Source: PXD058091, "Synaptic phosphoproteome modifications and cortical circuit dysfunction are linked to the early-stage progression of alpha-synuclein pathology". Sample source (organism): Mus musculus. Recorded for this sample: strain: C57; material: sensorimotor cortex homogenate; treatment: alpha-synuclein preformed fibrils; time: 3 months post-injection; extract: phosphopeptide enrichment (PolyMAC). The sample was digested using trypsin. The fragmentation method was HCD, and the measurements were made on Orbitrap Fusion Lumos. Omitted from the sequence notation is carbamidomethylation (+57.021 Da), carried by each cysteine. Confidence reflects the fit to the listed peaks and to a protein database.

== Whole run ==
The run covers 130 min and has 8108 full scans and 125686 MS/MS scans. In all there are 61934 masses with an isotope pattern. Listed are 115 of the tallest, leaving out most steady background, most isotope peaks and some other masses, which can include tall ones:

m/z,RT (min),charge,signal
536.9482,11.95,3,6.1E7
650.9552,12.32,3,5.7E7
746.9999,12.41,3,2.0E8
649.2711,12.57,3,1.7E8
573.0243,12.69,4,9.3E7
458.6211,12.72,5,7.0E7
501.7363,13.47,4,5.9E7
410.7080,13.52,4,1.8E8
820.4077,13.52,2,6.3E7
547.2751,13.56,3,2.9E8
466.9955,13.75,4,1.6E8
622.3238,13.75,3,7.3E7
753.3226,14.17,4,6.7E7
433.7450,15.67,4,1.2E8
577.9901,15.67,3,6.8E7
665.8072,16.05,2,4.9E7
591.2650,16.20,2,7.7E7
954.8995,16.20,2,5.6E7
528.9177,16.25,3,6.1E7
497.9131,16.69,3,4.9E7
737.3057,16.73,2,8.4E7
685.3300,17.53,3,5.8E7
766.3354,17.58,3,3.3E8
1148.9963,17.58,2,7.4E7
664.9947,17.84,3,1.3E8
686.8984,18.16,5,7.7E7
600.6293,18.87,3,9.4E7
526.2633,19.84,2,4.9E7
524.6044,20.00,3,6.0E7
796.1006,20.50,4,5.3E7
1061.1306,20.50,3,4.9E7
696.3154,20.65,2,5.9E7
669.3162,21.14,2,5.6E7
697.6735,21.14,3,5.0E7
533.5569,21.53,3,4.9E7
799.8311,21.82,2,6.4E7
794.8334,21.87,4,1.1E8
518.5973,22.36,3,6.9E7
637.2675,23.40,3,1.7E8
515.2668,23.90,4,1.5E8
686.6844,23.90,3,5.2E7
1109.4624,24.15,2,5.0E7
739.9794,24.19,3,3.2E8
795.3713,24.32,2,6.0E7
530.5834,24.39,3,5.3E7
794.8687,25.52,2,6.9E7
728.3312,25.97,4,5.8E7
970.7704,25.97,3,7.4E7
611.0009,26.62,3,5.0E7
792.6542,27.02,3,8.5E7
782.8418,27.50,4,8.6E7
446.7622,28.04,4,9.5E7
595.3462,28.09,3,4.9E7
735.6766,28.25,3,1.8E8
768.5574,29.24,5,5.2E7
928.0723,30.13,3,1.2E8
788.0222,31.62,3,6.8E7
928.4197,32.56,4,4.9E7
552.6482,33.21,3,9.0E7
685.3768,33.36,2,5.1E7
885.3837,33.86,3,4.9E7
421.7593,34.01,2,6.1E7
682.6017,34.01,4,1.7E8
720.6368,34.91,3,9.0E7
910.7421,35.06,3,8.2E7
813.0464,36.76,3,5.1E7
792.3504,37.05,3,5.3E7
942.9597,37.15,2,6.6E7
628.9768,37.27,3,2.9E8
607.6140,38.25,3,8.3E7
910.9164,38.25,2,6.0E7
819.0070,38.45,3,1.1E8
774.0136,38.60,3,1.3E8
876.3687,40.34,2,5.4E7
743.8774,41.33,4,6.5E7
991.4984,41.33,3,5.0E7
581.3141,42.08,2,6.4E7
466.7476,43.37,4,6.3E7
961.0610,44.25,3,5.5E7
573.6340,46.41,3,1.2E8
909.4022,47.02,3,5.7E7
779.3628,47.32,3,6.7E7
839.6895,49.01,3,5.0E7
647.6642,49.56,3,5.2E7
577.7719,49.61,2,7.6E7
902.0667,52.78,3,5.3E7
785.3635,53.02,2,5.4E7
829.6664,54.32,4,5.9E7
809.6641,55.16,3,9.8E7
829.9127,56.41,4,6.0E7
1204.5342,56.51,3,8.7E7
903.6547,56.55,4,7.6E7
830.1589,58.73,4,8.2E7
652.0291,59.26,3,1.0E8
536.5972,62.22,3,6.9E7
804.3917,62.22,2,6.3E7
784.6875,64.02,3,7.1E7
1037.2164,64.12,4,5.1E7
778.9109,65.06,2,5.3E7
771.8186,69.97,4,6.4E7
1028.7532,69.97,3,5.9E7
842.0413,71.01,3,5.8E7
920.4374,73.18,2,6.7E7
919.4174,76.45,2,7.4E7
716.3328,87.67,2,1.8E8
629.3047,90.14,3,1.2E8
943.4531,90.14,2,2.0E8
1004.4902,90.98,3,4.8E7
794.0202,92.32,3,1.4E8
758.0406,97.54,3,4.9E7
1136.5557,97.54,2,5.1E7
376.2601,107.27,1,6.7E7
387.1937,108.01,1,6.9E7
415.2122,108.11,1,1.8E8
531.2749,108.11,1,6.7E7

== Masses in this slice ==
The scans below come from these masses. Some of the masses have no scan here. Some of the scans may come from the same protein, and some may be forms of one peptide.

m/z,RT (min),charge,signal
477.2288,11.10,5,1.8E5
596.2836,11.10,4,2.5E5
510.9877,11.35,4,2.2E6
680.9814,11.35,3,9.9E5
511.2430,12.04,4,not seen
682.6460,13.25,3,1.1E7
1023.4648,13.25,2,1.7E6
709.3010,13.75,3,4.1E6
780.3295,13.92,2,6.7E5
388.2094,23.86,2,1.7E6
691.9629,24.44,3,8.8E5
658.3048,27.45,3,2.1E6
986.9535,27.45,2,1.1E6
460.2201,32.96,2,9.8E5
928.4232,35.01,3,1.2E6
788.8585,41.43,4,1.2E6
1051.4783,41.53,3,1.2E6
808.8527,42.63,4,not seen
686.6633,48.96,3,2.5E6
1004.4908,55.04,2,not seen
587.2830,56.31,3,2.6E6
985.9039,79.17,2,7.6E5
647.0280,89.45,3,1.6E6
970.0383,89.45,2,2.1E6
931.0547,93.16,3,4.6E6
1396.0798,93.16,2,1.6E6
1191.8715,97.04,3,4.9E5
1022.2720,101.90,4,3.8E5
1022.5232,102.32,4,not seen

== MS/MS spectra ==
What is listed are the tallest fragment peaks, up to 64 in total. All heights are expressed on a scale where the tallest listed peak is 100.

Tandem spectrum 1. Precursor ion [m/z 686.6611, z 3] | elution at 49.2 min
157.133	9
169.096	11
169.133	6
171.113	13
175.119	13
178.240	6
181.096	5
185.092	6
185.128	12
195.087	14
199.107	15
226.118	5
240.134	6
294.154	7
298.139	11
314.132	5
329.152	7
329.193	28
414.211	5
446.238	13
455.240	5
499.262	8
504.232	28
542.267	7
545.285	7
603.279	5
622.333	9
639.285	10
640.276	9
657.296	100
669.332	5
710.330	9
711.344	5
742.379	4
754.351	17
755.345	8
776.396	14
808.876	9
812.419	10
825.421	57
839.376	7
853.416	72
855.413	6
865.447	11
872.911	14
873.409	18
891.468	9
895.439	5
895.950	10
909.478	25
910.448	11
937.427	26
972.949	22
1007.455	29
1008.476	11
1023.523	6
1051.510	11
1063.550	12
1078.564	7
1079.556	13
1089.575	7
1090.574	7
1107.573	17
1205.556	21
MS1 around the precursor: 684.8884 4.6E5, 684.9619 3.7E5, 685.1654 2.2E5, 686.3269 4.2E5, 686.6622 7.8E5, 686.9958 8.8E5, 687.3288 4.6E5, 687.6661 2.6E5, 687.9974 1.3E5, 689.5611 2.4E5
What each peak is:
mz,ion
169.096,internal PA
171.113,internal PT-CO
175.119,y1
181.096,internal PT-H2O
199.107,internal PT
298.139,internal PAE
329.152,b6²⁺
329.193,y3
414.211,b4
455.240,y9-H3PO4²⁺
499.262,y5-H3PO4
504.232,y9²⁺
542.267,b5
603.279,y11²⁺
639.285,b6-H2O
640.276,b6-NH3
657.296,b6
710.330,y6
754.351,b7
812.419,y8-H3PO4
825.421,a8
853.416,b8
909.478,y9-H3PO4
1007.455,y9
1023.523,a10
1051.510,b10
1107.573,y11-H3PO4
1205.556,y11
Possible peptides: {"RAGEQDPVPTPAELTS[+79.9663]PGR": "85%", "RAGEQDPVPTPAELT[+79.9663]SPGR": "15%"}
These differ only in where the modification sits.

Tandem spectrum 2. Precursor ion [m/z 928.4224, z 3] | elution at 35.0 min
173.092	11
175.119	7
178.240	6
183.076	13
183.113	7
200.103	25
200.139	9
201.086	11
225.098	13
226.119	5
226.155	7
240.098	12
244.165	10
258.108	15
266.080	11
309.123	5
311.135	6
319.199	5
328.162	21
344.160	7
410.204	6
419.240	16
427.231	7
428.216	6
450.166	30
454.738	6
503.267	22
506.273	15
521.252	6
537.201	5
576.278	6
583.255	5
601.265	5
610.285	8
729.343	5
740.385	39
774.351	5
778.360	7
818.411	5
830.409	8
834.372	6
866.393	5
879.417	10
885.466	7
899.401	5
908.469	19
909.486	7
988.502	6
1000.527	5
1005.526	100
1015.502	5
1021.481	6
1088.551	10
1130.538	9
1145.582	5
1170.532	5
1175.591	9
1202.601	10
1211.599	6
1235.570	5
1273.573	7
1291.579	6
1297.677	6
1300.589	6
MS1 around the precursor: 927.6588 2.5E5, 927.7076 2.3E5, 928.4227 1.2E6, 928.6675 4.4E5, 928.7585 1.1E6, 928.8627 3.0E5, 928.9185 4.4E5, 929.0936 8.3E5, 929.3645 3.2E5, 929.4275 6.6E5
What each peak is:
mz,ion
173.092,internal AE-CO
175.119,y1
183.076,b2-NH3
200.103,b2
201.086,internal AE
225.098,internal HS
240.098,internal EQ-H2O
258.108,internal EQ
311.135,b3-NH3
328.162,b3
410.204,b4-NH3
419.240,y3
427.231,b4
428.216,internal QVAE
454.738,y8²⁺
503.267,y9²⁺
506.273,y4
610.285,b6-NH3
740.385,y6
834.372,y15-H2O²⁺
866.393,b8-NH3
908.469,y8
988.502,y9-NH3
1005.526,y9
1145.582,y11-H3PO4
1202.601,y12-H3PO4
1300.589,y12
Possible peptides: {"AQQVAEQQSQQEQGGT[+79.9663]PPAPHSPFR": "99%"}

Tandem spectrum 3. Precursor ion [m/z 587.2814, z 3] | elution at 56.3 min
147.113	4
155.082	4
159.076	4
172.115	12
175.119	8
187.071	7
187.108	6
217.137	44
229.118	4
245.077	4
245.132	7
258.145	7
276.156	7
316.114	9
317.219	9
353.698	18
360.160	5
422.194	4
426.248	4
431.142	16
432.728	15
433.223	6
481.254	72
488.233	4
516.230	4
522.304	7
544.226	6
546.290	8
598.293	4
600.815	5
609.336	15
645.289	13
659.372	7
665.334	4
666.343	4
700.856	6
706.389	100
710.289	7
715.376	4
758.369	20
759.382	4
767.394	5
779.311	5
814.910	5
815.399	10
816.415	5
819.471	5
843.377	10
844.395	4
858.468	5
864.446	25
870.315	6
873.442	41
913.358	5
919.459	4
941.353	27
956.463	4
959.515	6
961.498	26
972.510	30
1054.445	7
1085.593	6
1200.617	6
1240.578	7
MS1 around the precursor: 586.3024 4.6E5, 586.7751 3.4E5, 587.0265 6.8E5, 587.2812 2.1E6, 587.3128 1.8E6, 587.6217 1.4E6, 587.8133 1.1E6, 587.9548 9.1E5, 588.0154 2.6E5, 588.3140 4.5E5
What each peak is:
mz,ion
175.119,y1
258.145,internal SIG
353.698,y6²⁺
422.194,b8-H3PO4²⁺
426.248,b4-H3PO4
522.304,y4
609.336,y5
666.343,y12-H2O²⁺
706.389,y6
710.289,b6
819.471,y7
843.377,b8-H3PO4
870.315,b7
913.358,a8
941.353,b8
956.463,b9-H3PO4
1054.445,b9
Possible peptides: {"S[+79.9663]RSIGECALPSAYIR": "60%", "SRS[+79.9663]IGECALPSAYIR": "40%"}
These differ only in where the modification sits.
Probably mixed in: MLDAEDIVGTARPDEK/3 at m/z 587.29, with y1 147.113, b2 245.132, y2 276.156, b3 360.160, y4 488.233, y6 715.376, y8 873.442, y9 972.510, y10 1085.593, y11 1200.617

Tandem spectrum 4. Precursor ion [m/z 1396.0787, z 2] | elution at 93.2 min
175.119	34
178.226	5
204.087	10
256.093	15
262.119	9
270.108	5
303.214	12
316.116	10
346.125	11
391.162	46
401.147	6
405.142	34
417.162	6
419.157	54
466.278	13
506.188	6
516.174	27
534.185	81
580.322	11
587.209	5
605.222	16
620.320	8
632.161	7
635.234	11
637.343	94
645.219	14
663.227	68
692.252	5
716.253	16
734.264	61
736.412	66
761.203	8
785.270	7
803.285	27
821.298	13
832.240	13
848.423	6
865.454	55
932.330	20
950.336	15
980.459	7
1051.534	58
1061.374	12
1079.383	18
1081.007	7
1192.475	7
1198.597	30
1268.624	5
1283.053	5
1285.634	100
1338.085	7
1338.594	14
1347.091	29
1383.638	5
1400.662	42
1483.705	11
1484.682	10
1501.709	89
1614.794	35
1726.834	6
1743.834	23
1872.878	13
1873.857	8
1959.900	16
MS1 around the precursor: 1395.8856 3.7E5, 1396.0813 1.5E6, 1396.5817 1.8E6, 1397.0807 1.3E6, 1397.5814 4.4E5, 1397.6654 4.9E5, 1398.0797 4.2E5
What each peak is:
mz,ion
175.119,y1
256.093,b3-H3PO4
303.214,y2
316.116,internal DEA
346.125,internal SEE
417.162,internal EASE
419.157,b4-H3PO4
466.278,y3
534.185,b5-H3PO4
580.322,y4
620.320,y5-NH3
632.161,b5
637.343,y5
663.227,b6-H3PO4
734.264,b7-H3PO4
736.412,y6
761.203,b6
821.298,b8-H3PO4
832.240,b7
848.423,y7-NH3
865.454,y7
950.336,b9-H3PO4
980.459,y16²⁺
1051.534,y8
1079.383,b10-H3PO4
1192.475,b11-H3PO4
1198.597,y9
1285.634,y10
1347.091,precursor-H3PO4²⁺
1383.638,y11-NH3
1400.662,y11
1483.705,y12-H2O
1484.682,y12-NH3
1501.709,y12
1614.794,y13
1743.834,y14
1872.878,y15
1959.900,y16
Possible peptides: {"[+42.0106]-SGS[+79.9663]YDEASEEITDSFWEVGNYKR": "90%", "[+42.0106]-S[+79.9663]GSYDEASEEITDSFWEVGNYKR": "10%"}
These differ only in where the modification sits.

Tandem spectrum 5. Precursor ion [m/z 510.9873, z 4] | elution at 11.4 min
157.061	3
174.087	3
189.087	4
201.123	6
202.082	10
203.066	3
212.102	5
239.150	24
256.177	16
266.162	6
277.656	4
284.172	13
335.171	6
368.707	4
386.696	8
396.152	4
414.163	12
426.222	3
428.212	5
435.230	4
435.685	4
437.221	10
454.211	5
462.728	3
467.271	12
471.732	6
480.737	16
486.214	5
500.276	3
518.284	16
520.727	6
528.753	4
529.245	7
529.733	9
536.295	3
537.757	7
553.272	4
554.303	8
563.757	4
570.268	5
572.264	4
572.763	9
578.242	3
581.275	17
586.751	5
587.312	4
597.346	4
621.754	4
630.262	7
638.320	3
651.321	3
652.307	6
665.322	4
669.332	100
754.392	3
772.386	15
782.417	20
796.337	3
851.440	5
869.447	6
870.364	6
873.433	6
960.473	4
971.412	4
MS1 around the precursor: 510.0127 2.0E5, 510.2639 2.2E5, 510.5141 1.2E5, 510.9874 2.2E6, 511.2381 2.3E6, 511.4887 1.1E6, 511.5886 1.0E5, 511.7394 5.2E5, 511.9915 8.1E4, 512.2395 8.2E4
What each peak is:
mz,ion
174.087,internal NS-CO
189.087,internal ST
201.123,internal LS
202.082,internal NS
203.066,internal SD
212.102,internal PN
239.150,b2-NH3
256.177,b2
266.162,y2-H2O
277.656,b5²⁺
284.172,y2
335.171,b6²⁺
386.696,y7-H3PO4²⁺
414.163,internal PNSD
426.222,b8-H2O²⁺
435.230,b8²⁺
435.685,y7²⁺
437.221,y8-H3PO4²⁺
467.271,b4
480.737,y9-H3PO4²⁺
486.214,y8²⁺
500.276,y4-H2O
518.284,y4
536.295,b5-H2O
537.757,y10-H3PO4²⁺
554.303,b5
581.275,y11-H3PO4²⁺
586.751,y10²⁺
587.312,y5-H3PO4
621.754,y11-NH3²⁺
630.262,y11²⁺
651.321,b6-H2O
652.307,b6-NH3
669.332,b6
772.386,y7-H3PO4
782.417,b7
851.440,b8-H2O
869.447,b8
870.364,y7
873.433,y8-H3PO4
960.473,y9-H3PO4
971.412,y8
Possible peptides: {"VRPNSDLSNSTGQS[+79.9663]PHHK": "99%"}

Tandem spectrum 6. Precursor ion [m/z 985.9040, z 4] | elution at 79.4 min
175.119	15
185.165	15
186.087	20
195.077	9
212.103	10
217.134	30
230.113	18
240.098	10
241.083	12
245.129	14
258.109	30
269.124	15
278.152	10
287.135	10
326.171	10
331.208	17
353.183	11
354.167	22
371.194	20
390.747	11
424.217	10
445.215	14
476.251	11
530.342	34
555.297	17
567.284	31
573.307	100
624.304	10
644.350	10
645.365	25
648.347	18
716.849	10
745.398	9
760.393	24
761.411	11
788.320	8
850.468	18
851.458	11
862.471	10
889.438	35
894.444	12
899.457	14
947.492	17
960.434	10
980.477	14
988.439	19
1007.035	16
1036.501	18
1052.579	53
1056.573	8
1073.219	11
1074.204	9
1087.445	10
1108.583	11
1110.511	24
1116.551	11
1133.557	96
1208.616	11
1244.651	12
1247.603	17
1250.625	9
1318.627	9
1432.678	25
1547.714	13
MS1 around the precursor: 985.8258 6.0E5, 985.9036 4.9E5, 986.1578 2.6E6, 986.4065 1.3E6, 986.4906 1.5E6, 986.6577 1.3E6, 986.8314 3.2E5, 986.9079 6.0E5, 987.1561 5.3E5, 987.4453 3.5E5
What each peak is:
mz,ion
175.119,y1
186.087,b2
212.103,internal NP
217.134,internal PF-CO
230.113,internal QT
245.129,internal PF
269.124,b3-H2O
287.135,b3
331.208,y3
445.215,y8²⁺
530.342,y5
567.284,y10²⁺
624.304,y11²⁺
645.365,y6
716.849,y14²⁺
760.393,y7
889.438,y8
988.439,y20²⁺
1036.501,y9
1110.511,y22²⁺
1133.557,y10
1247.603,y11
1318.627,y12
1432.678,y14
1547.714,y15
Possible peptides: {"GQTYATEWS[+79.9663]DDESGNPFGGNEAN[+0.9840]GGANPFEDDAKGVR": "85%"}

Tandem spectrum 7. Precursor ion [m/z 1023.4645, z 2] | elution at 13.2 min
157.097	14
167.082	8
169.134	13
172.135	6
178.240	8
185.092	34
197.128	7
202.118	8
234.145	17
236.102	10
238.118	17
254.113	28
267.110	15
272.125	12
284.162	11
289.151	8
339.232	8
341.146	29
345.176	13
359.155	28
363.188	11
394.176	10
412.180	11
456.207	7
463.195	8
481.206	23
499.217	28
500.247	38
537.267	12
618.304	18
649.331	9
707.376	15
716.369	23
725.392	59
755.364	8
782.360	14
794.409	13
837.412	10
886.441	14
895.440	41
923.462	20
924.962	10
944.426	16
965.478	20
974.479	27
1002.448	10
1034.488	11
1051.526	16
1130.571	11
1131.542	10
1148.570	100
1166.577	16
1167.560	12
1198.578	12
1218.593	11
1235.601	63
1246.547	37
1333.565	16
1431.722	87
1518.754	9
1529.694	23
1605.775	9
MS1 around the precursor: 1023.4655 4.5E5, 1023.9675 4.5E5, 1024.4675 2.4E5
What each peak is:
mz,ion
157.097,internal PS-CO
167.082,internal PS-H2O
169.134,internal PV-CO
185.092,internal PS
197.128,internal PV
234.145,y2
238.118,b3-H2O
254.113,internal PSS-H2O
267.110,internal HE
272.125,internal PSS
284.162,internal SPV
345.176,y3-H2O
359.155,internal PSSS
363.188,y3
412.180,b5-H2O
456.207,internal PSSSP
499.217,b6-H2O
500.247,y4
618.304,y11-H3PO4²⁺
707.376,y6-H2O
716.369,y13-H3PO4²⁺
725.392,y6
782.360,b9-H2O
794.409,y7-H3PO4
895.440,y17-H3PO4²⁺
923.462,y8-H3PO4
944.426,y17²⁺
974.479,precursor-H3PO4²⁺
1051.526,y9-H3PO4
1148.570,y10-H3PO4
1235.601,y11-H3PO4
1246.547,y10
1333.565,y11
1431.722,y13-H3PO4
1518.754,y14-H3PO4
1529.694,y13
1605.775,y15-H3PO4
Possible peptides: {"GTPSSSPVSPQES[+79.9663]PKHESK": "99%"}

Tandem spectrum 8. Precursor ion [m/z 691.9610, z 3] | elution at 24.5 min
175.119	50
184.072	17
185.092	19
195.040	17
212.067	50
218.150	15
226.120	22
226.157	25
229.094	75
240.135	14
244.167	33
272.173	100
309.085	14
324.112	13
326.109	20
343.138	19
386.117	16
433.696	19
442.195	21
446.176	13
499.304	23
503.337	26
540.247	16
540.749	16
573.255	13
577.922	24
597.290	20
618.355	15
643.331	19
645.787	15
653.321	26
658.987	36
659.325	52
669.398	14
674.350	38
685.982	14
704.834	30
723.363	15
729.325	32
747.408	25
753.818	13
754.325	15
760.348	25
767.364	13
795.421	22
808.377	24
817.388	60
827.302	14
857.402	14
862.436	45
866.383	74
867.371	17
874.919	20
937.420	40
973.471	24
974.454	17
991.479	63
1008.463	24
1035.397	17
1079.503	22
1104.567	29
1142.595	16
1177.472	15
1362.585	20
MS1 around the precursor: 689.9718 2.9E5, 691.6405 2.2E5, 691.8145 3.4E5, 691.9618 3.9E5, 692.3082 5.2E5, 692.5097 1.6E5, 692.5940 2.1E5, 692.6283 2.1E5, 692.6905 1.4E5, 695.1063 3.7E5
What each peak is:
mz,ion
175.119,y1
212.067,b2-NH3
226.120,internal PQ
229.094,b2
272.173,y2
326.109,b3-NH3
343.138,b3
433.696,y8-H3PO4²⁺
442.195,internal PQSE
540.247,y11-H3PO4²⁺
540.749,y11-H3PO4²⁺ 13C
577.922,y16³⁺
645.787,y12²⁺
704.834,y14-H3PO4²⁺
729.325,y7-H3PO4
753.818,y14²⁺
754.325,y14²⁺ 13C
817.388,y16-H3PO4²⁺
827.302,y7
866.383,y16²⁺
937.420,y9-H3PO4
1008.463,y10-H3PO4
1035.397,y9
1079.503,y11-H3PO4
1177.472,y11
Possible peptides: {"NNNPQSELAAAHGDSES[+79.9663]PR": "70%", "NNNPQSELAAAHGDS[+79.9663]ESPR": "30%"}
These differ only in where the modification sits.

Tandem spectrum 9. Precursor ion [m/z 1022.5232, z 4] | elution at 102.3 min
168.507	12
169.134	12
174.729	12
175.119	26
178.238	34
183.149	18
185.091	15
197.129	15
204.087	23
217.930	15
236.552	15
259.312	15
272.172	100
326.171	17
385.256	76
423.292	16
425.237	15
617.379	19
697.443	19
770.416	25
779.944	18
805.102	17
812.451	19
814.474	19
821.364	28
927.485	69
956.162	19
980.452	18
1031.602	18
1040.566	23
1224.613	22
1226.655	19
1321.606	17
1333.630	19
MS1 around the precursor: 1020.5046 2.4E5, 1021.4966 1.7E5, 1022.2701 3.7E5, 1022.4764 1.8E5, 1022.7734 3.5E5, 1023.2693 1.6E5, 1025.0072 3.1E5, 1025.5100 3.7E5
What each peak is:
mz,ion
169.134,internal PV-CO
175.119,y1
197.129,internal PV
272.172,y2
326.171,internal LPD
385.256,y3
425.237,internal PDIV
697.443,y6
812.451,y7
927.485,y8
980.452,y17-NH3²⁺
1040.566,y9
1224.613,y11-H3PO4
Possible peptides: {"SAPVLIHTSKPFLPDIVLT[+79.9663]PLSDELS[+79.9663]DIDDAQILPR picked at isotope +1": "15%", "S[+79.9663]APVLIHTSKPFLPDIVLTPLSDELS[+79.9663]DIDDAQILPR picked at isotope +1": "10%", "SAPVLIHTS[+79.9663]KPFLPDIVLTPLSDELS[+79.9663]DIDDAQILPR picked at isotope +1": "5%"}
These differ only in where the modification sits.

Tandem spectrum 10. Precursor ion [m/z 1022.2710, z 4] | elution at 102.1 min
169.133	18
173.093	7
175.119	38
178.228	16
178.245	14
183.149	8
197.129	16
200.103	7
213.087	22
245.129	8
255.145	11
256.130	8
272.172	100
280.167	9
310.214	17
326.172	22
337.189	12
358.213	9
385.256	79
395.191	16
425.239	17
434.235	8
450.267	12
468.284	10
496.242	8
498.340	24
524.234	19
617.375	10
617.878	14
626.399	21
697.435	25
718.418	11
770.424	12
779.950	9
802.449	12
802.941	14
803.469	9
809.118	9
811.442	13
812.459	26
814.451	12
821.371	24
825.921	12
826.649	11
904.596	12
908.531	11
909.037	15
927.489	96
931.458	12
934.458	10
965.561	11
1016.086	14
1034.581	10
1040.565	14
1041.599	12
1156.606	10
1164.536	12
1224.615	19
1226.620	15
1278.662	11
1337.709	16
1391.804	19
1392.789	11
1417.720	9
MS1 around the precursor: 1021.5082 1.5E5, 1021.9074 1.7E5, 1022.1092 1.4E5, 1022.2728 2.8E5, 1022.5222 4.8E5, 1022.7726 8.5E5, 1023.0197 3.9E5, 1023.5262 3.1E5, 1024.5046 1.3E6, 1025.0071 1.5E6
What each peak is:
mz,ion
169.133,internal PV-CO
175.119,y1
197.129,internal PV
200.103,internal AQ
213.087,internal PD
245.129,internal PF
255.145,y2-NH3
256.130,b3
272.172,y2
310.214,internal PVL
326.172,internal LPD
337.189,b4-H2O
358.213,internal PFL
385.256,y3
425.239,internal PDIV
450.267,b5-H2O
468.284,b5
498.340,y4
626.399,y5
697.435,y6
718.418,b7
802.449,b15²⁺
812.459,y7
908.531,b17²⁺
909.037,b17²⁺ 13C
927.489,y8
1040.565,y9
1224.615,y11-H3PO4
1337.709,y12-H3PO4
1391.804,b13
Possible peptides: {"SAPVLIHTSKPFLPDIVLT[+79.9663]PLSDELS[+79.9663]DIDDAQILPR": "80%", "SAPVLIHTSKPFLPDIVLTPLS[+79.9663]DELS[+79.9663]DIDDAQILPR": "20%"}
These differ only in where the modification sits.

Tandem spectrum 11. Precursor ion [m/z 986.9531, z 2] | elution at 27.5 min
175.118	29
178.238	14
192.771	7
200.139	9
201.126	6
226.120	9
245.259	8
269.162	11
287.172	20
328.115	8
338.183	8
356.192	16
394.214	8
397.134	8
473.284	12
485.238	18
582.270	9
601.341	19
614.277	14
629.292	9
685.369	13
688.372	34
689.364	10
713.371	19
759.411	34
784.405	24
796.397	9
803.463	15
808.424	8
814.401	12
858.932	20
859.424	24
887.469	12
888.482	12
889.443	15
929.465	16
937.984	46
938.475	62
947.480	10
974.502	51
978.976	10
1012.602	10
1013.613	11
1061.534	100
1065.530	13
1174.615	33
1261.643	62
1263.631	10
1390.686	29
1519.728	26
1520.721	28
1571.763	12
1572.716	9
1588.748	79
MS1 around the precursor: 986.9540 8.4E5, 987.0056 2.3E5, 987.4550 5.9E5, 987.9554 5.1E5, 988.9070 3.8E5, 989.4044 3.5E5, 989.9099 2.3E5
What each peak is:
mz,ion
175.118,y1
200.139,internal AK
269.162,b3-H2O
287.172,b3
356.192,b4-H3PO4
473.284,y4
485.238,b5-H3PO4
601.341,y6
614.277,b6-H3PO4
688.372,y7
759.411,y8
814.401,b8-H3PO4
858.932,y17-H3PO4²⁺
887.469,y9
974.502,y10
1061.534,y11
1174.615,y12
1261.643,y13
1390.686,y14
1519.728,y15
1520.721,y15 13C
1588.748,y16-H3PO4
Possible peptides: {"SAKS[+79.9663]EESLSSQASGAGLQR": "99%"}

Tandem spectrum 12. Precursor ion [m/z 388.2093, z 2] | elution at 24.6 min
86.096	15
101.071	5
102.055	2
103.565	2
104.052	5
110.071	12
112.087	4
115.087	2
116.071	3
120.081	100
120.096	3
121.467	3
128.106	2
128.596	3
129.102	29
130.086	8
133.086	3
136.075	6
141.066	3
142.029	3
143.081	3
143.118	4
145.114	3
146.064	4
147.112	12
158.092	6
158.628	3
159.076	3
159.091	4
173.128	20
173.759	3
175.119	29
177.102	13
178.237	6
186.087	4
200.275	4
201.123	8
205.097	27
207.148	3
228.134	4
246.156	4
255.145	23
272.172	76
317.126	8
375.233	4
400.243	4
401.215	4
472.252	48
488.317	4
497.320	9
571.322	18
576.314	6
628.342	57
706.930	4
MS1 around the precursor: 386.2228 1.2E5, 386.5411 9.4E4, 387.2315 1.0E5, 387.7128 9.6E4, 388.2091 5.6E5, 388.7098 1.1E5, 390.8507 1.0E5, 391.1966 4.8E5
What each peak is:
mz,ion
102.055,immonium E
112.087,immonium R-NH3
120.081,immonium F
158.092,y1-NH3
175.119,y1
177.102,a2
205.097,b2
228.134,internal GVA
255.145,y2-NH3
272.172,y2
401.215,y3
472.252,y4
571.322,y5
628.342,y6
Possible peptides: {"FGVAEPR": "95%"}

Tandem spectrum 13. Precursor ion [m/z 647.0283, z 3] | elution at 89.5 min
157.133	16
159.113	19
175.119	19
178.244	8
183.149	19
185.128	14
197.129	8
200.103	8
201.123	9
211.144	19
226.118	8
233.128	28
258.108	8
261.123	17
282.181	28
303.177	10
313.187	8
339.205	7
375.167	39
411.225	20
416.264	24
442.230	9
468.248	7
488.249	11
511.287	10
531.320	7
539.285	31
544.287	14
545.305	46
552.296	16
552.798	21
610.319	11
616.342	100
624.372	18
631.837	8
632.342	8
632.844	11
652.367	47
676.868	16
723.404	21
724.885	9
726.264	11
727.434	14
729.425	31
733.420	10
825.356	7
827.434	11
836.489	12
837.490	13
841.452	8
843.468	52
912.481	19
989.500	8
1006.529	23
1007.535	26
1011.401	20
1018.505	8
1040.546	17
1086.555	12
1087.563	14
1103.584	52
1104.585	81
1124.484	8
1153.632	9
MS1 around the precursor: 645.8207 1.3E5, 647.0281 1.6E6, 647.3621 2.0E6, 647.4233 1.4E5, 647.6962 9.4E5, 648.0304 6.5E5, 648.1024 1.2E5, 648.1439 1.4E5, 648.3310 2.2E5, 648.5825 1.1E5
What each peak is:
mz,ion
157.133,a2
175.119,y1
183.149,internal PL-CO
185.128,b2
211.144,internal PL
233.128,internal PY-CO
258.108,internal AEG
261.123,internal PY
282.181,b3
303.177,y2
339.205,internal GALP
375.167,internal PYN
411.225,internal PLAE
416.264,y3
442.230,internal AELQ
468.248,internal PLAEG
488.249,internal LPYN
539.285,internal PLAEGA
545.305,y4
552.296,y9²⁺
552.798,y9²⁺ 13C
616.342,y5
624.372,a7
652.367,b7
723.404,b8
729.425,y6
836.489,b9
837.490,b9 13C
843.468,y7
989.500,y8-NH3
1006.529,y8
1007.535,y8 13C
1086.555,y9-NH3
1087.563,y9-NH3 13C
1103.584,y9
Possible peptides: {"IAPLAEGALPYNLAELQR": "99%"}

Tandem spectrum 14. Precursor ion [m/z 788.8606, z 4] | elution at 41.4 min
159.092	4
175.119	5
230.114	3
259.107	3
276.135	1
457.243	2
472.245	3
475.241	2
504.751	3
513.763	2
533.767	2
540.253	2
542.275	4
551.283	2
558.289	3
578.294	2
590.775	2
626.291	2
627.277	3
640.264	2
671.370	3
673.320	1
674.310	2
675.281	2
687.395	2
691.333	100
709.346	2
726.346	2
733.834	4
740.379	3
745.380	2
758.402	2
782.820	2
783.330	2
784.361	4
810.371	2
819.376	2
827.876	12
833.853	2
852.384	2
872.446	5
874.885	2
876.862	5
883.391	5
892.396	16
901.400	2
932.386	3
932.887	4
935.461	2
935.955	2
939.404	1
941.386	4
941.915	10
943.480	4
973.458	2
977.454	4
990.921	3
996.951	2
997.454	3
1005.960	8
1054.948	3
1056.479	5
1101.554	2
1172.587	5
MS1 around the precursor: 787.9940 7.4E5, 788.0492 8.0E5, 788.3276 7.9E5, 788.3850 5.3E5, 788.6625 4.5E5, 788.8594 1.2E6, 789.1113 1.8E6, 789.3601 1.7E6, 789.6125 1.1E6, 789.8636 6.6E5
What each peak is:
mz,ion
175.119,y1
230.114,internal GAT
457.243,b5
472.245,b10²⁺
504.751,y9-H3PO4²⁺
513.763,b11-H2O²⁺
542.275,b12-H2O²⁺
551.283,b12²⁺
558.289,b6
578.294,b13-NH3²⁺
590.775,y11-H3PO4²⁺
626.291,y12-H3PO4²⁺
627.277,y5
671.370,b7
675.281,y12²⁺
726.346,y6
733.834,y14-H3PO4²⁺
740.379,b8-H2O
758.402,b8
782.820,y14²⁺
784.361,precursor-H2O⁴⁺
827.876,y16-H3PO4²⁺
852.384,y8-H3PO4
872.446,b9
876.862,y16²⁺
892.396,y17-H3PO4²⁺
932.386,y17-H2O²⁺
932.887,y17-NH3²⁺
941.386,y17²⁺
941.915,y18-H3PO4²⁺
943.480,b10
977.454,y19-H3PO4²⁺
990.921,y18²⁺
1005.960,y20-H3PO4²⁺
1054.948,y20²⁺
1056.479,y21-H3PO4²⁺
1101.554,b12
1172.587,b13
Possible peptides: {"KAEGATLSNATGAVESTSQAGDRGS[+79.9663]VSSYDR": "95%"}

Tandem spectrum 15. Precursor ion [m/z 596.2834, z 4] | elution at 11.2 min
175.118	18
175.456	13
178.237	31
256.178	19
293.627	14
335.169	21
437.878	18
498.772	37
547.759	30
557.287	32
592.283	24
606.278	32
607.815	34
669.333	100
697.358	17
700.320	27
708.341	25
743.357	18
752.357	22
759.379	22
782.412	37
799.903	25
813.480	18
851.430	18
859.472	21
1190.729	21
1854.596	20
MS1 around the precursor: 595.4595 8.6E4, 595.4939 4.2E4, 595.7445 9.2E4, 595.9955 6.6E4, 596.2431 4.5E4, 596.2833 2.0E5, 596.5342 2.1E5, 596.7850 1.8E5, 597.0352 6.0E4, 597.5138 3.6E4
Against scan 5, the neutral mass is about 341.18 Da heavier. Shared peaks include that scan's b2, b6, b6²⁺ and b7. Moved by the same mass, divided by the ion's charge: that scan's y4 to 859.472 (y7 here), y7²⁺ to 606.278 (y10²⁺ here).
What each peak is:
mz,ion
175.118,y1
256.178,b2
335.169,b6²⁺
557.287,y10-H3PO4²⁺
606.278,y10²⁺
607.815,y11-H3PO4²⁺
669.333,b6
700.320,y12²⁺
708.341,y13-H3PO4²⁺
782.412,b7
851.430,b8-H2O
859.472,y7
Possible peptides: {"VRPNSDLSNSTGQS[+79.9663]PHHKGQR": "90%"}

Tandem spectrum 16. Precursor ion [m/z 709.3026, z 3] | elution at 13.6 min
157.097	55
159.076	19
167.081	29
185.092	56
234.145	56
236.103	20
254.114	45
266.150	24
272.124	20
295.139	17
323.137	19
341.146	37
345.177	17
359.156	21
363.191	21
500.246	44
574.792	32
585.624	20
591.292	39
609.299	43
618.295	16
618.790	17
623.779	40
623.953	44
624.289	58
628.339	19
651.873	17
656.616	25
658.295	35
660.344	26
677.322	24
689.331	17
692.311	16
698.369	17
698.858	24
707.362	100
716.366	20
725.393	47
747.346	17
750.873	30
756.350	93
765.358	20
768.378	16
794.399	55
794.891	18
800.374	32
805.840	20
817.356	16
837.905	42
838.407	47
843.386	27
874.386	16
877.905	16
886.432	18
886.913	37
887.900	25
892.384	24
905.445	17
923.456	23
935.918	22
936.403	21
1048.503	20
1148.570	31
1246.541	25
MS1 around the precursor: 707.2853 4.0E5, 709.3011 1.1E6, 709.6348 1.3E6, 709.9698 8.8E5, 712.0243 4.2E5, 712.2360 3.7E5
What each peak is:
mz,ion
159.076,b2
234.145,y2
254.114,internal PSS-H2O
272.124,internal PSS
345.177,y3-H2O
363.191,y3
500.246,y4
574.792,y10-H3PO4²⁺
618.295,y11-H3PO4²⁺
623.779,y10²⁺
628.339,y5
658.295,y11-H2O²⁺
716.366,y13-H3PO4²⁺
725.393,y6
756.350,y13-H2O²⁺
765.358,y13²⁺
843.386,y15-H3PO4²⁺
874.386,y7-H2O
886.913,y16-H3PO4²⁺
892.384,y7
923.456,y8-H3PO4
1148.570,y10-H3PO4
1246.541,y10
Possible peptides: {"GTPSSS[+79.9663]PVSPQES[+79.9663]PKHESK": "40%", "GTPSSSPVS[+79.9663]PQES[+79.9663]PKHESK": "40%", "GTPSS[+79.9663]SPVSPQES[+79.9663]PKHESK": "15%"}
These differ only in where the modification sits.

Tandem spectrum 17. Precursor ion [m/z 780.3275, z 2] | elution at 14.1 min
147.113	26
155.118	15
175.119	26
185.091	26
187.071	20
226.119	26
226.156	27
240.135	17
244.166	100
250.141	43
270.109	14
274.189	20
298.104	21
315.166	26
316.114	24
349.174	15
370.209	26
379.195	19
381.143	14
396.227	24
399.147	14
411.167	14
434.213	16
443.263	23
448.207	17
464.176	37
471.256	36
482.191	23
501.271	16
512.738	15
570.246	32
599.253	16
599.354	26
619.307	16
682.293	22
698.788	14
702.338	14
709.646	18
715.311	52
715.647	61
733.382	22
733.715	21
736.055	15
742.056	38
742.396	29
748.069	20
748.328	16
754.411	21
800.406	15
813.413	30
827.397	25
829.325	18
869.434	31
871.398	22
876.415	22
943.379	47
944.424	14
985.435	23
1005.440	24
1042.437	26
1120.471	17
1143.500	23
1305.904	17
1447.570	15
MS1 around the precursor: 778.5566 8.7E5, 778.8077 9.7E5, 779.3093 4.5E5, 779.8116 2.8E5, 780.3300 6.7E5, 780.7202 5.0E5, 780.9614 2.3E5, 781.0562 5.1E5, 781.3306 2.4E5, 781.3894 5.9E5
What each peak is:
mz,ion
147.113,y1
187.071,b2
226.156,y2-H2O
244.166,y2
298.104,b3-H2O
315.166,internal TVN
316.114,b3
399.147,b4-H2O
411.167,y3
501.271,y5-H3PO4
599.253,y5
829.325,y7
943.379,y8
1042.437,y9
1143.500,y10
Possible peptides: {"EGETTVNTETSS[+79.9663]PK": "95%"}

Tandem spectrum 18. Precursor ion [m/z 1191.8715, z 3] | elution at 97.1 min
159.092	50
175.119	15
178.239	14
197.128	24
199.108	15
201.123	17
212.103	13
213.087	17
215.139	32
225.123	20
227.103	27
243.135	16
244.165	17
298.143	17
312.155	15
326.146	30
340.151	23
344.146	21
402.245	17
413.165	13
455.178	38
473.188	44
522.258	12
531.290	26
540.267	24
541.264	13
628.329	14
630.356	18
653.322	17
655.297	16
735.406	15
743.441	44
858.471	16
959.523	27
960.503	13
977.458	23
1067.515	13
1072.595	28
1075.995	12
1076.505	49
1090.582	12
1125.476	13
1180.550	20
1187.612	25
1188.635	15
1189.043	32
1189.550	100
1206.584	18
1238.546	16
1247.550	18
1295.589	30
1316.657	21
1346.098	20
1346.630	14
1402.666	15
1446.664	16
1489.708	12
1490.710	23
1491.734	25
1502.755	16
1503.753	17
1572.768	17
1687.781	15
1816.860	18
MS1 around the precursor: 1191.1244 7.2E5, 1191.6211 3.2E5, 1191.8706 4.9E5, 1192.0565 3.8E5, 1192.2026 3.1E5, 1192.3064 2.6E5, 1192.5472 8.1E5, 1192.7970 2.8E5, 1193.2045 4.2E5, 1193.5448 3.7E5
What each peak is:
mz,ion
159.092,immonium W
175.119,y1
199.108,internal TP
201.123,internal IS
213.087,internal PD
215.139,a2
225.123,b2-H2O
227.103,internal PE
243.135,b2
340.151,b3-H2O
344.146,internal LDD
402.245,y3
455.178,b4-H2O
473.188,b4
531.290,y4
630.356,y5
655.297,b6-H2O
743.441,y6
858.471,y7
959.523,y8
977.458,y16-NH3²⁺
1072.595,y9
1075.995,y18-H3PO4²⁺
1187.612,y10
1189.043,y20-H3PO4²⁺
1316.657,y11
1502.755,y12
1503.753,y12 13C
1572.768,y13-NH3
1687.781,y14-NH3
Possible peptides: {"ELDDISLTPDPEPT[+79.9663]HEDSWEDLTDLVEQVR": "50%", "ELDDISLTPDPEPTHEDS[+79.9663]WEDLTDLVEQVR": "40%"}
These differ only in where the modification sits.

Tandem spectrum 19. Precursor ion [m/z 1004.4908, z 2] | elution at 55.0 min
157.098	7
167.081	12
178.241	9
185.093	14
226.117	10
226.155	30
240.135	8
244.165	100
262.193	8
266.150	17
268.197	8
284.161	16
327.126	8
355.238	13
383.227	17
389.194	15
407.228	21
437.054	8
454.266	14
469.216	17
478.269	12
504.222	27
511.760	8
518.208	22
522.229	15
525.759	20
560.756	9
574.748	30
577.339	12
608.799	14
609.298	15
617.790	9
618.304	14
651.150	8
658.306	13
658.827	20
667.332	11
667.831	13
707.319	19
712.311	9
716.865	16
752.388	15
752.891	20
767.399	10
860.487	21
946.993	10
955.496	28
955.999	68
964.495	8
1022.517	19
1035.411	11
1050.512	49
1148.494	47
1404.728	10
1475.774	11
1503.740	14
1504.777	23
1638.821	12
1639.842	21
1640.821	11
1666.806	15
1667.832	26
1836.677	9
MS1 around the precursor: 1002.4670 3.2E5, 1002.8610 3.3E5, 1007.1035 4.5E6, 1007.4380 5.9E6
What each peak is:
mz,ion
157.098,internal PS-CO
167.081,internal PS-H2O
185.093,internal PS
226.155,y2-H2O
244.165,y2
266.150,internal PSV-H2O
284.161,internal PSV
389.194,b3-H3PO4
407.228,y3
454.266,internal PSVVA
469.216,b9-H3PO4²⁺
478.269,y4
504.222,b4-H3PO4
518.208,b9²⁺
525.759,b10-H3PO4²⁺
574.748,b10²⁺
577.339,y5
667.332,b13-H3PO4²⁺
667.831,b13-H3PO4²⁺ 13C
707.319,b13-H2O²⁺
712.311,b6-H3PO4
716.865,b14-H3PO4²⁺
752.388,b15-H3PO4²⁺
752.891,y15-NH3²⁺
860.487,y8
955.496,precursor-H3PO4²⁺
1035.411,b9
1050.512,b10-H3PO4
1148.494,b10
1504.777,y15-NH3
Possible peptides: {"RYS[+79.9663]DHAGPAIPSVVAYPK": "99%"}

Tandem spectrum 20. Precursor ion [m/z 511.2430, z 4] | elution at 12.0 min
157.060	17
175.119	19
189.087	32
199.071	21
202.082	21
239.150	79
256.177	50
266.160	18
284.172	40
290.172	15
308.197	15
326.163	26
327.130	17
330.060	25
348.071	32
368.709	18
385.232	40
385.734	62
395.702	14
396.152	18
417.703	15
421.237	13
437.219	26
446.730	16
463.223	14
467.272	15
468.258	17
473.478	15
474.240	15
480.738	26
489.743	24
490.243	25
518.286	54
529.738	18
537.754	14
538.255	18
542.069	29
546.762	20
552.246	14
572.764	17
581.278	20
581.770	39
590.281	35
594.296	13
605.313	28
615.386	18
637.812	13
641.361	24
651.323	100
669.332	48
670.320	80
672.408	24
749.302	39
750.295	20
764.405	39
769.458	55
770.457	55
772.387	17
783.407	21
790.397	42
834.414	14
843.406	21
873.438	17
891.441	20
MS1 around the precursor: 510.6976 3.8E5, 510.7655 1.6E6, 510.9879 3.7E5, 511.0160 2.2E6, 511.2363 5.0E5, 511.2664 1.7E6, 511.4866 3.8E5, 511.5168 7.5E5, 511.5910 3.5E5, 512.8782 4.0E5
What each peak is:
mz,ion
189.087,internal ST
202.082,internal SN
239.150,b2-NH3
256.177,b2
266.160,y2-H2O
284.172,y2
326.163,b6-H3PO4²⁺
395.702,y7²⁺
421.237,y3
437.219,y8-H2O²⁺
467.272,b4
480.738,y9-H2O²⁺
489.743,y9²⁺
490.243,y9²⁺ 13C
518.286,y4
537.754,y10-H2O²⁺
538.255,y10-NH3²⁺
546.762,y10²⁺
581.278,y11-H2O²⁺
581.770,y11-NH3²⁺
590.281,y11²⁺
605.313,y5
637.812,y12-H2O²⁺
651.323,b6-H3PO4
749.302,b6
764.405,b7-H3PO4
772.387,y7-H2O
790.397,y7
873.438,y8-H2O
891.441,y8
Possible peptides: {"VRPNS[+79.9663]DLSNSTGQSPHHK picked at isotope +1": "85%"}

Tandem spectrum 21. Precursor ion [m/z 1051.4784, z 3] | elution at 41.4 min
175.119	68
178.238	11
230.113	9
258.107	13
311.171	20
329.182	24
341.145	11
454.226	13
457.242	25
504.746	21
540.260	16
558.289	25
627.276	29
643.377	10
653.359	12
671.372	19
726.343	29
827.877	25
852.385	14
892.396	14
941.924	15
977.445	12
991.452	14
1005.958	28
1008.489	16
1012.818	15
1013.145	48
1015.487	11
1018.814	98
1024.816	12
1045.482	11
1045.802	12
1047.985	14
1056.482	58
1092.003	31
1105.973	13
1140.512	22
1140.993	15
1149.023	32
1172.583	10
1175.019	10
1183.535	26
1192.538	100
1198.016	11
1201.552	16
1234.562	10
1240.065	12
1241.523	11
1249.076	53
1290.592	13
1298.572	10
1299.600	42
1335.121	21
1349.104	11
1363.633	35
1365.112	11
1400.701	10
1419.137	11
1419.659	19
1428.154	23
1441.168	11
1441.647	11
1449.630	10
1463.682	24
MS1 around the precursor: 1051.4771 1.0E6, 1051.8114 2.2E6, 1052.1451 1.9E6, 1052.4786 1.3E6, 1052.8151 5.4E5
The same neutral mass as scan 14, at another charge and at about the same time. Recurring here: scan 14's b5, b6, b7, b13, y1, y5 and y6.
What each peak is:
mz,ion
175.119,y1
230.113,internal GAT
258.107,internal AEG
311.171,b3-H2O
329.182,b3
457.242,b5
504.746,y9-H3PO4²⁺
558.289,b6
627.276,y5
643.377,a7
653.359,b7-H2O
671.372,b7
726.343,y6
827.877,y16-H3PO4²⁺
852.385,y8-H3PO4
892.396,y17-H3PO4²⁺
941.924,y18-H3PO4²⁺
977.445,y19-H3PO4²⁺
1005.958,y20-H3PO4²⁺
1008.489,y9-H3PO4
1018.814,precursor-H3PO4³⁺
1045.482,precursor-H2O³⁺
1045.802,precursor-NH3³⁺
1056.482,y21-H3PO4²⁺
1092.003,y22-H3PO4²⁺
1140.993,y22²⁺
1149.023,y23-H3PO4²⁺
1172.583,b13
1192.538,y24-H3PO4²⁺
1198.016,y23²⁺
1241.523,y24²⁺
1249.076,y25-H3PO4²⁺
1298.572,b27-NH3²⁺
1299.600,y26-H3PO4²⁺
1335.121,y27-H3PO4²⁺
1363.633,y28-H3PO4²⁺
1400.701,b15
1428.154,y29-H3PO4²⁺
1463.682,y30-H3PO4²⁺
Possible peptides: {"KAEGATLSNATGAVESTSQAGDRGS[+79.9663]VSSYDR": "98%"}

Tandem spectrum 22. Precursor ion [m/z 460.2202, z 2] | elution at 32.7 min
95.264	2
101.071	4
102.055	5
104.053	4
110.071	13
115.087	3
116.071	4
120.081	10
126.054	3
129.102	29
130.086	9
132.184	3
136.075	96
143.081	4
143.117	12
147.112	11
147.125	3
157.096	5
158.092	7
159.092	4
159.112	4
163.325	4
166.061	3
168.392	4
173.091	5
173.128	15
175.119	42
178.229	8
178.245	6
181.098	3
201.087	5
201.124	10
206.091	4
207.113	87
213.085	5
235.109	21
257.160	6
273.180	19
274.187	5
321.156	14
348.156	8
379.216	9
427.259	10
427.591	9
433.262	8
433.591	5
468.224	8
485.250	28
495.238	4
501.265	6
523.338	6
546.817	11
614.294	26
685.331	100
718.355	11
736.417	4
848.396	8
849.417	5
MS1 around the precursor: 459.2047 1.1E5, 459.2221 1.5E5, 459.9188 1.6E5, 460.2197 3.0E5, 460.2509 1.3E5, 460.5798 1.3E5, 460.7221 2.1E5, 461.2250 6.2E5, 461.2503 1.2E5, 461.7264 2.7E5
What each peak is:
mz,ion
102.055,immonium E
120.081,immonium F
136.075,immonium Y
158.092,y1-NH3
173.091,internal AE-CO
175.119,y1
201.087,internal AE
207.113,a2
235.109,b2
321.156,y2-NH3
348.156,internal AEF
468.224,y3-NH3
485.250,y3
614.294,y4
685.331,y5
848.396,y6
Possible peptides: {"AYAEFYR": "99%"}

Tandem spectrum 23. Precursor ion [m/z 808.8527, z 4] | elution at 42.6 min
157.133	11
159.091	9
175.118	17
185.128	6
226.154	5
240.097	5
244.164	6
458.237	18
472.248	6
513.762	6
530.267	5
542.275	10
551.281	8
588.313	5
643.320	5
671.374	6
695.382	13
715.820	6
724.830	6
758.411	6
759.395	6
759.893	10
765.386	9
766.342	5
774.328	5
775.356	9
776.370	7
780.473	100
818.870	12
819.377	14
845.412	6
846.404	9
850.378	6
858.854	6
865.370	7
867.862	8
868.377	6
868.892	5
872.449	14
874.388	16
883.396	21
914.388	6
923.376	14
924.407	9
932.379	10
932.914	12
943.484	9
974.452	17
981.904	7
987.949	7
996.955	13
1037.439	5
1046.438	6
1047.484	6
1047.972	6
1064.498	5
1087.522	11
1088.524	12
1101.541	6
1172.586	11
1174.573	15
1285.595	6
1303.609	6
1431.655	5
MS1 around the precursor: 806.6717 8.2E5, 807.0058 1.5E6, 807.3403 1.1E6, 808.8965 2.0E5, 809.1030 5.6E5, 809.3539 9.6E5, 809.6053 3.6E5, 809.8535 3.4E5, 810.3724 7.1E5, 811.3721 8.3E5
What each peak is:
mz,ion
175.118,y1
472.248,b10²⁺
542.275,b12-H2O²⁺
551.281,b12²⁺
671.374,b7
758.411,b8
775.356,b16-H2O²⁺
867.862,y16-H3PO4²⁺
872.449,b9
932.379,y17-H3PO4²⁺
943.484,b10
981.904,y18-H3PO4²⁺
1037.439,b21-H2O²⁺
1046.438,b21²⁺
1101.541,b12
1172.586,b13
Possible peptides: {"KAEGATLSNATGAVES[+79.9663]TS[+79.9663]QAGDRGSVSSYDR": "15%", "KAEGATLSNATGAVES[+79.9663]T[+79.9663]SQAGDRGSVSSYDR": "10%", "KAEGATLSNATGAVEST[+79.9663]S[+79.9663]QAGDRGSVSSYDR": "5%", "KAEGATLSNATGAVES[+79.9663]TSQAGDRGSVSS[+79.9663]YDR": "5%"}
These differ only in where the modification sits.

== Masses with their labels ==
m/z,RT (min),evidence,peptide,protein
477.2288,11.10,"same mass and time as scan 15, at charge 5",VRPNSDLSNSTGQS[+79.9663]PHHKGQR,Mark3
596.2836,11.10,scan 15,VRPNSDLSNSTGQS[+79.9663]PHHKGQR,Mark3
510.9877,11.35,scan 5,VRPNSDLSNSTGQS[+79.9663]PHHK,Mark3
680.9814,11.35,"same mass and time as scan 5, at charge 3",VRPNSDLSNSTGQS[+79.9663]PHHK,Mark3
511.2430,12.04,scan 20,VRPNS[+79.9663]DLSNSTGQSPHHK picked at isotope +1,Mark3
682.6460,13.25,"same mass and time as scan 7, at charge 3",GTPSSSPVSPQES[+79.9663]PKHESK,Sorbs1
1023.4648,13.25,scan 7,GTPSSSPVSPQES[+79.9663]PKHESK,Sorbs1
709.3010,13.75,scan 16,GTPSSS[+79.9663]PVSPQES[+79.9663]PKHESK (site uncertain),Sorbs1
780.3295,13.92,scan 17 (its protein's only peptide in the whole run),EGETTVNTETSS[+79.9663]PK,Wnk3 (rests on one peptide)
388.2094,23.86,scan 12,FGVAEPR,Cox6c
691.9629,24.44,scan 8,NNNPQSELAAAHGDSES[+79.9663]PR (site uncertain),Sorbs1
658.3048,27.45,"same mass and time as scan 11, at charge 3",SAKS[+79.9663]EESLSSQASGAGLQR,Arhgap33
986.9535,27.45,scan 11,SAKS[+79.9663]EESLSSQASGAGLQR,Arhgap33
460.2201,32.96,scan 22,AYAEFYR,Cox6c
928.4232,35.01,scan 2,AQQVAEQQSQQEQGGT[+79.9663]PPAPHSPFR,Arhgap33
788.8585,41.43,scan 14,KAEGATLSNATGAVESTSQAGDRGS[+79.9663]VSSYDR,Pacsin1
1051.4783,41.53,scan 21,KAEGATLSNATGAVESTSQAGDRGS[+79.9663]VSSYDR,Pacsin1
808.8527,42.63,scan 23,KAEGATLSNATGAVES[+79.9663]TS[+79.9663]QAGDRGSVSSYDR (only a guess),"Pacsin1, if the peptide is right"
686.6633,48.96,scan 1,RAGEQDPVPTPAELTS[+79.9663]PGR (site uncertain),Sorbs1
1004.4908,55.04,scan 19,RYS[+79.9663]DHAGPAIPSVVAYPK,Mark3
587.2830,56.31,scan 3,S[+79.9663]RSIGECALPSAYIR (site uncertain),Ralgapa1
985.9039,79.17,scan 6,GQTYATEWS[+79.9663]DDESGNPFGGNEAN[+0.9840]GGANPFEDDAKGVR,Pacsin1
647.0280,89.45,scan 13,IAPLAEGALPYNLAELQR,Slc25a12
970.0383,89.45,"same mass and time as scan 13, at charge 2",IAPLAEGALPYNLAELQR,Slc25a12
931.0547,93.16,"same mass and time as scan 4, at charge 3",[+42.0106]-SGS[+79.9663]YDEASEEITDSFWEVGNYKR (site uncertain),Pacsin1
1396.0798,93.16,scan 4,[+42.0106]-SGS[+79.9663]YDEASEEITDSFWEVGNYKR (site uncertain),Pacsin1
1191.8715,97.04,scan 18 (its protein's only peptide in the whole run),ELDDISLTPDPEPT[+79.9663]HEDSWEDLTDLVEQVR (site uncertain),Rufy3 (rests on one peptide)
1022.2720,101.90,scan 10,SAPVLIHTSKPFLPDIVLT[+79.9663]PLSDELS[+79.9663]DIDDAQILPR (site uncertain),Ralgapa1
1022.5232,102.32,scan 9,SAPVLIHTSKPFLPDIVLT[+79.9663]PLSDELS[+79.9663]DIDDAQILPR picked at isotope +1 (only a guess),"Ralgapa1, if the peptide is right"

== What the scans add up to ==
- Scans 1, 7, 8 and 16: 3 peptides of Sorbin and SH3 domain-containing protein 1 (Sorbs1, Q62417). These scans cover residues 50-68, 170-188 and 953-971 of its 1290 residues.
- Scans 2 and 11: 2 peptides of Rho GTPase-activating protein 33 (Arhgap33, Q80YF9). These scans cover residues 657-675 and 928-952 of its 1305 residues.
- Scans 3 and 10: 2 peptides of Garnl1 protein (Ralgapa1, B7ZNA3). These scans cover residues 758-772 and 776-811 of its 2082 residues. Scan 9 may belong here too.
- Scans 4, 6, 14 and 21: 3 peptides of Protein kinase C and casein kinase substrate in neurons protein 1 (Pacsin1, Q61644). These scans cover residues 2-24 and 319-386 of its 441 residues. Scan 23 may belong here too.
- Scans 5, 15, 19 and 20: 3 peptides of MAP/microtubule affinity-regulating kinase 3 (Mark3, Q03141). These scans cover residues 387-407 and 417-434 of its 753 residues.
- Scans 12 and 22: 2 peptides of Cytochrome c oxidase subunit 6C (Cox6c, Q9CPQ1). These scans cover residues 40-46 and 49-55 of its 76 residues.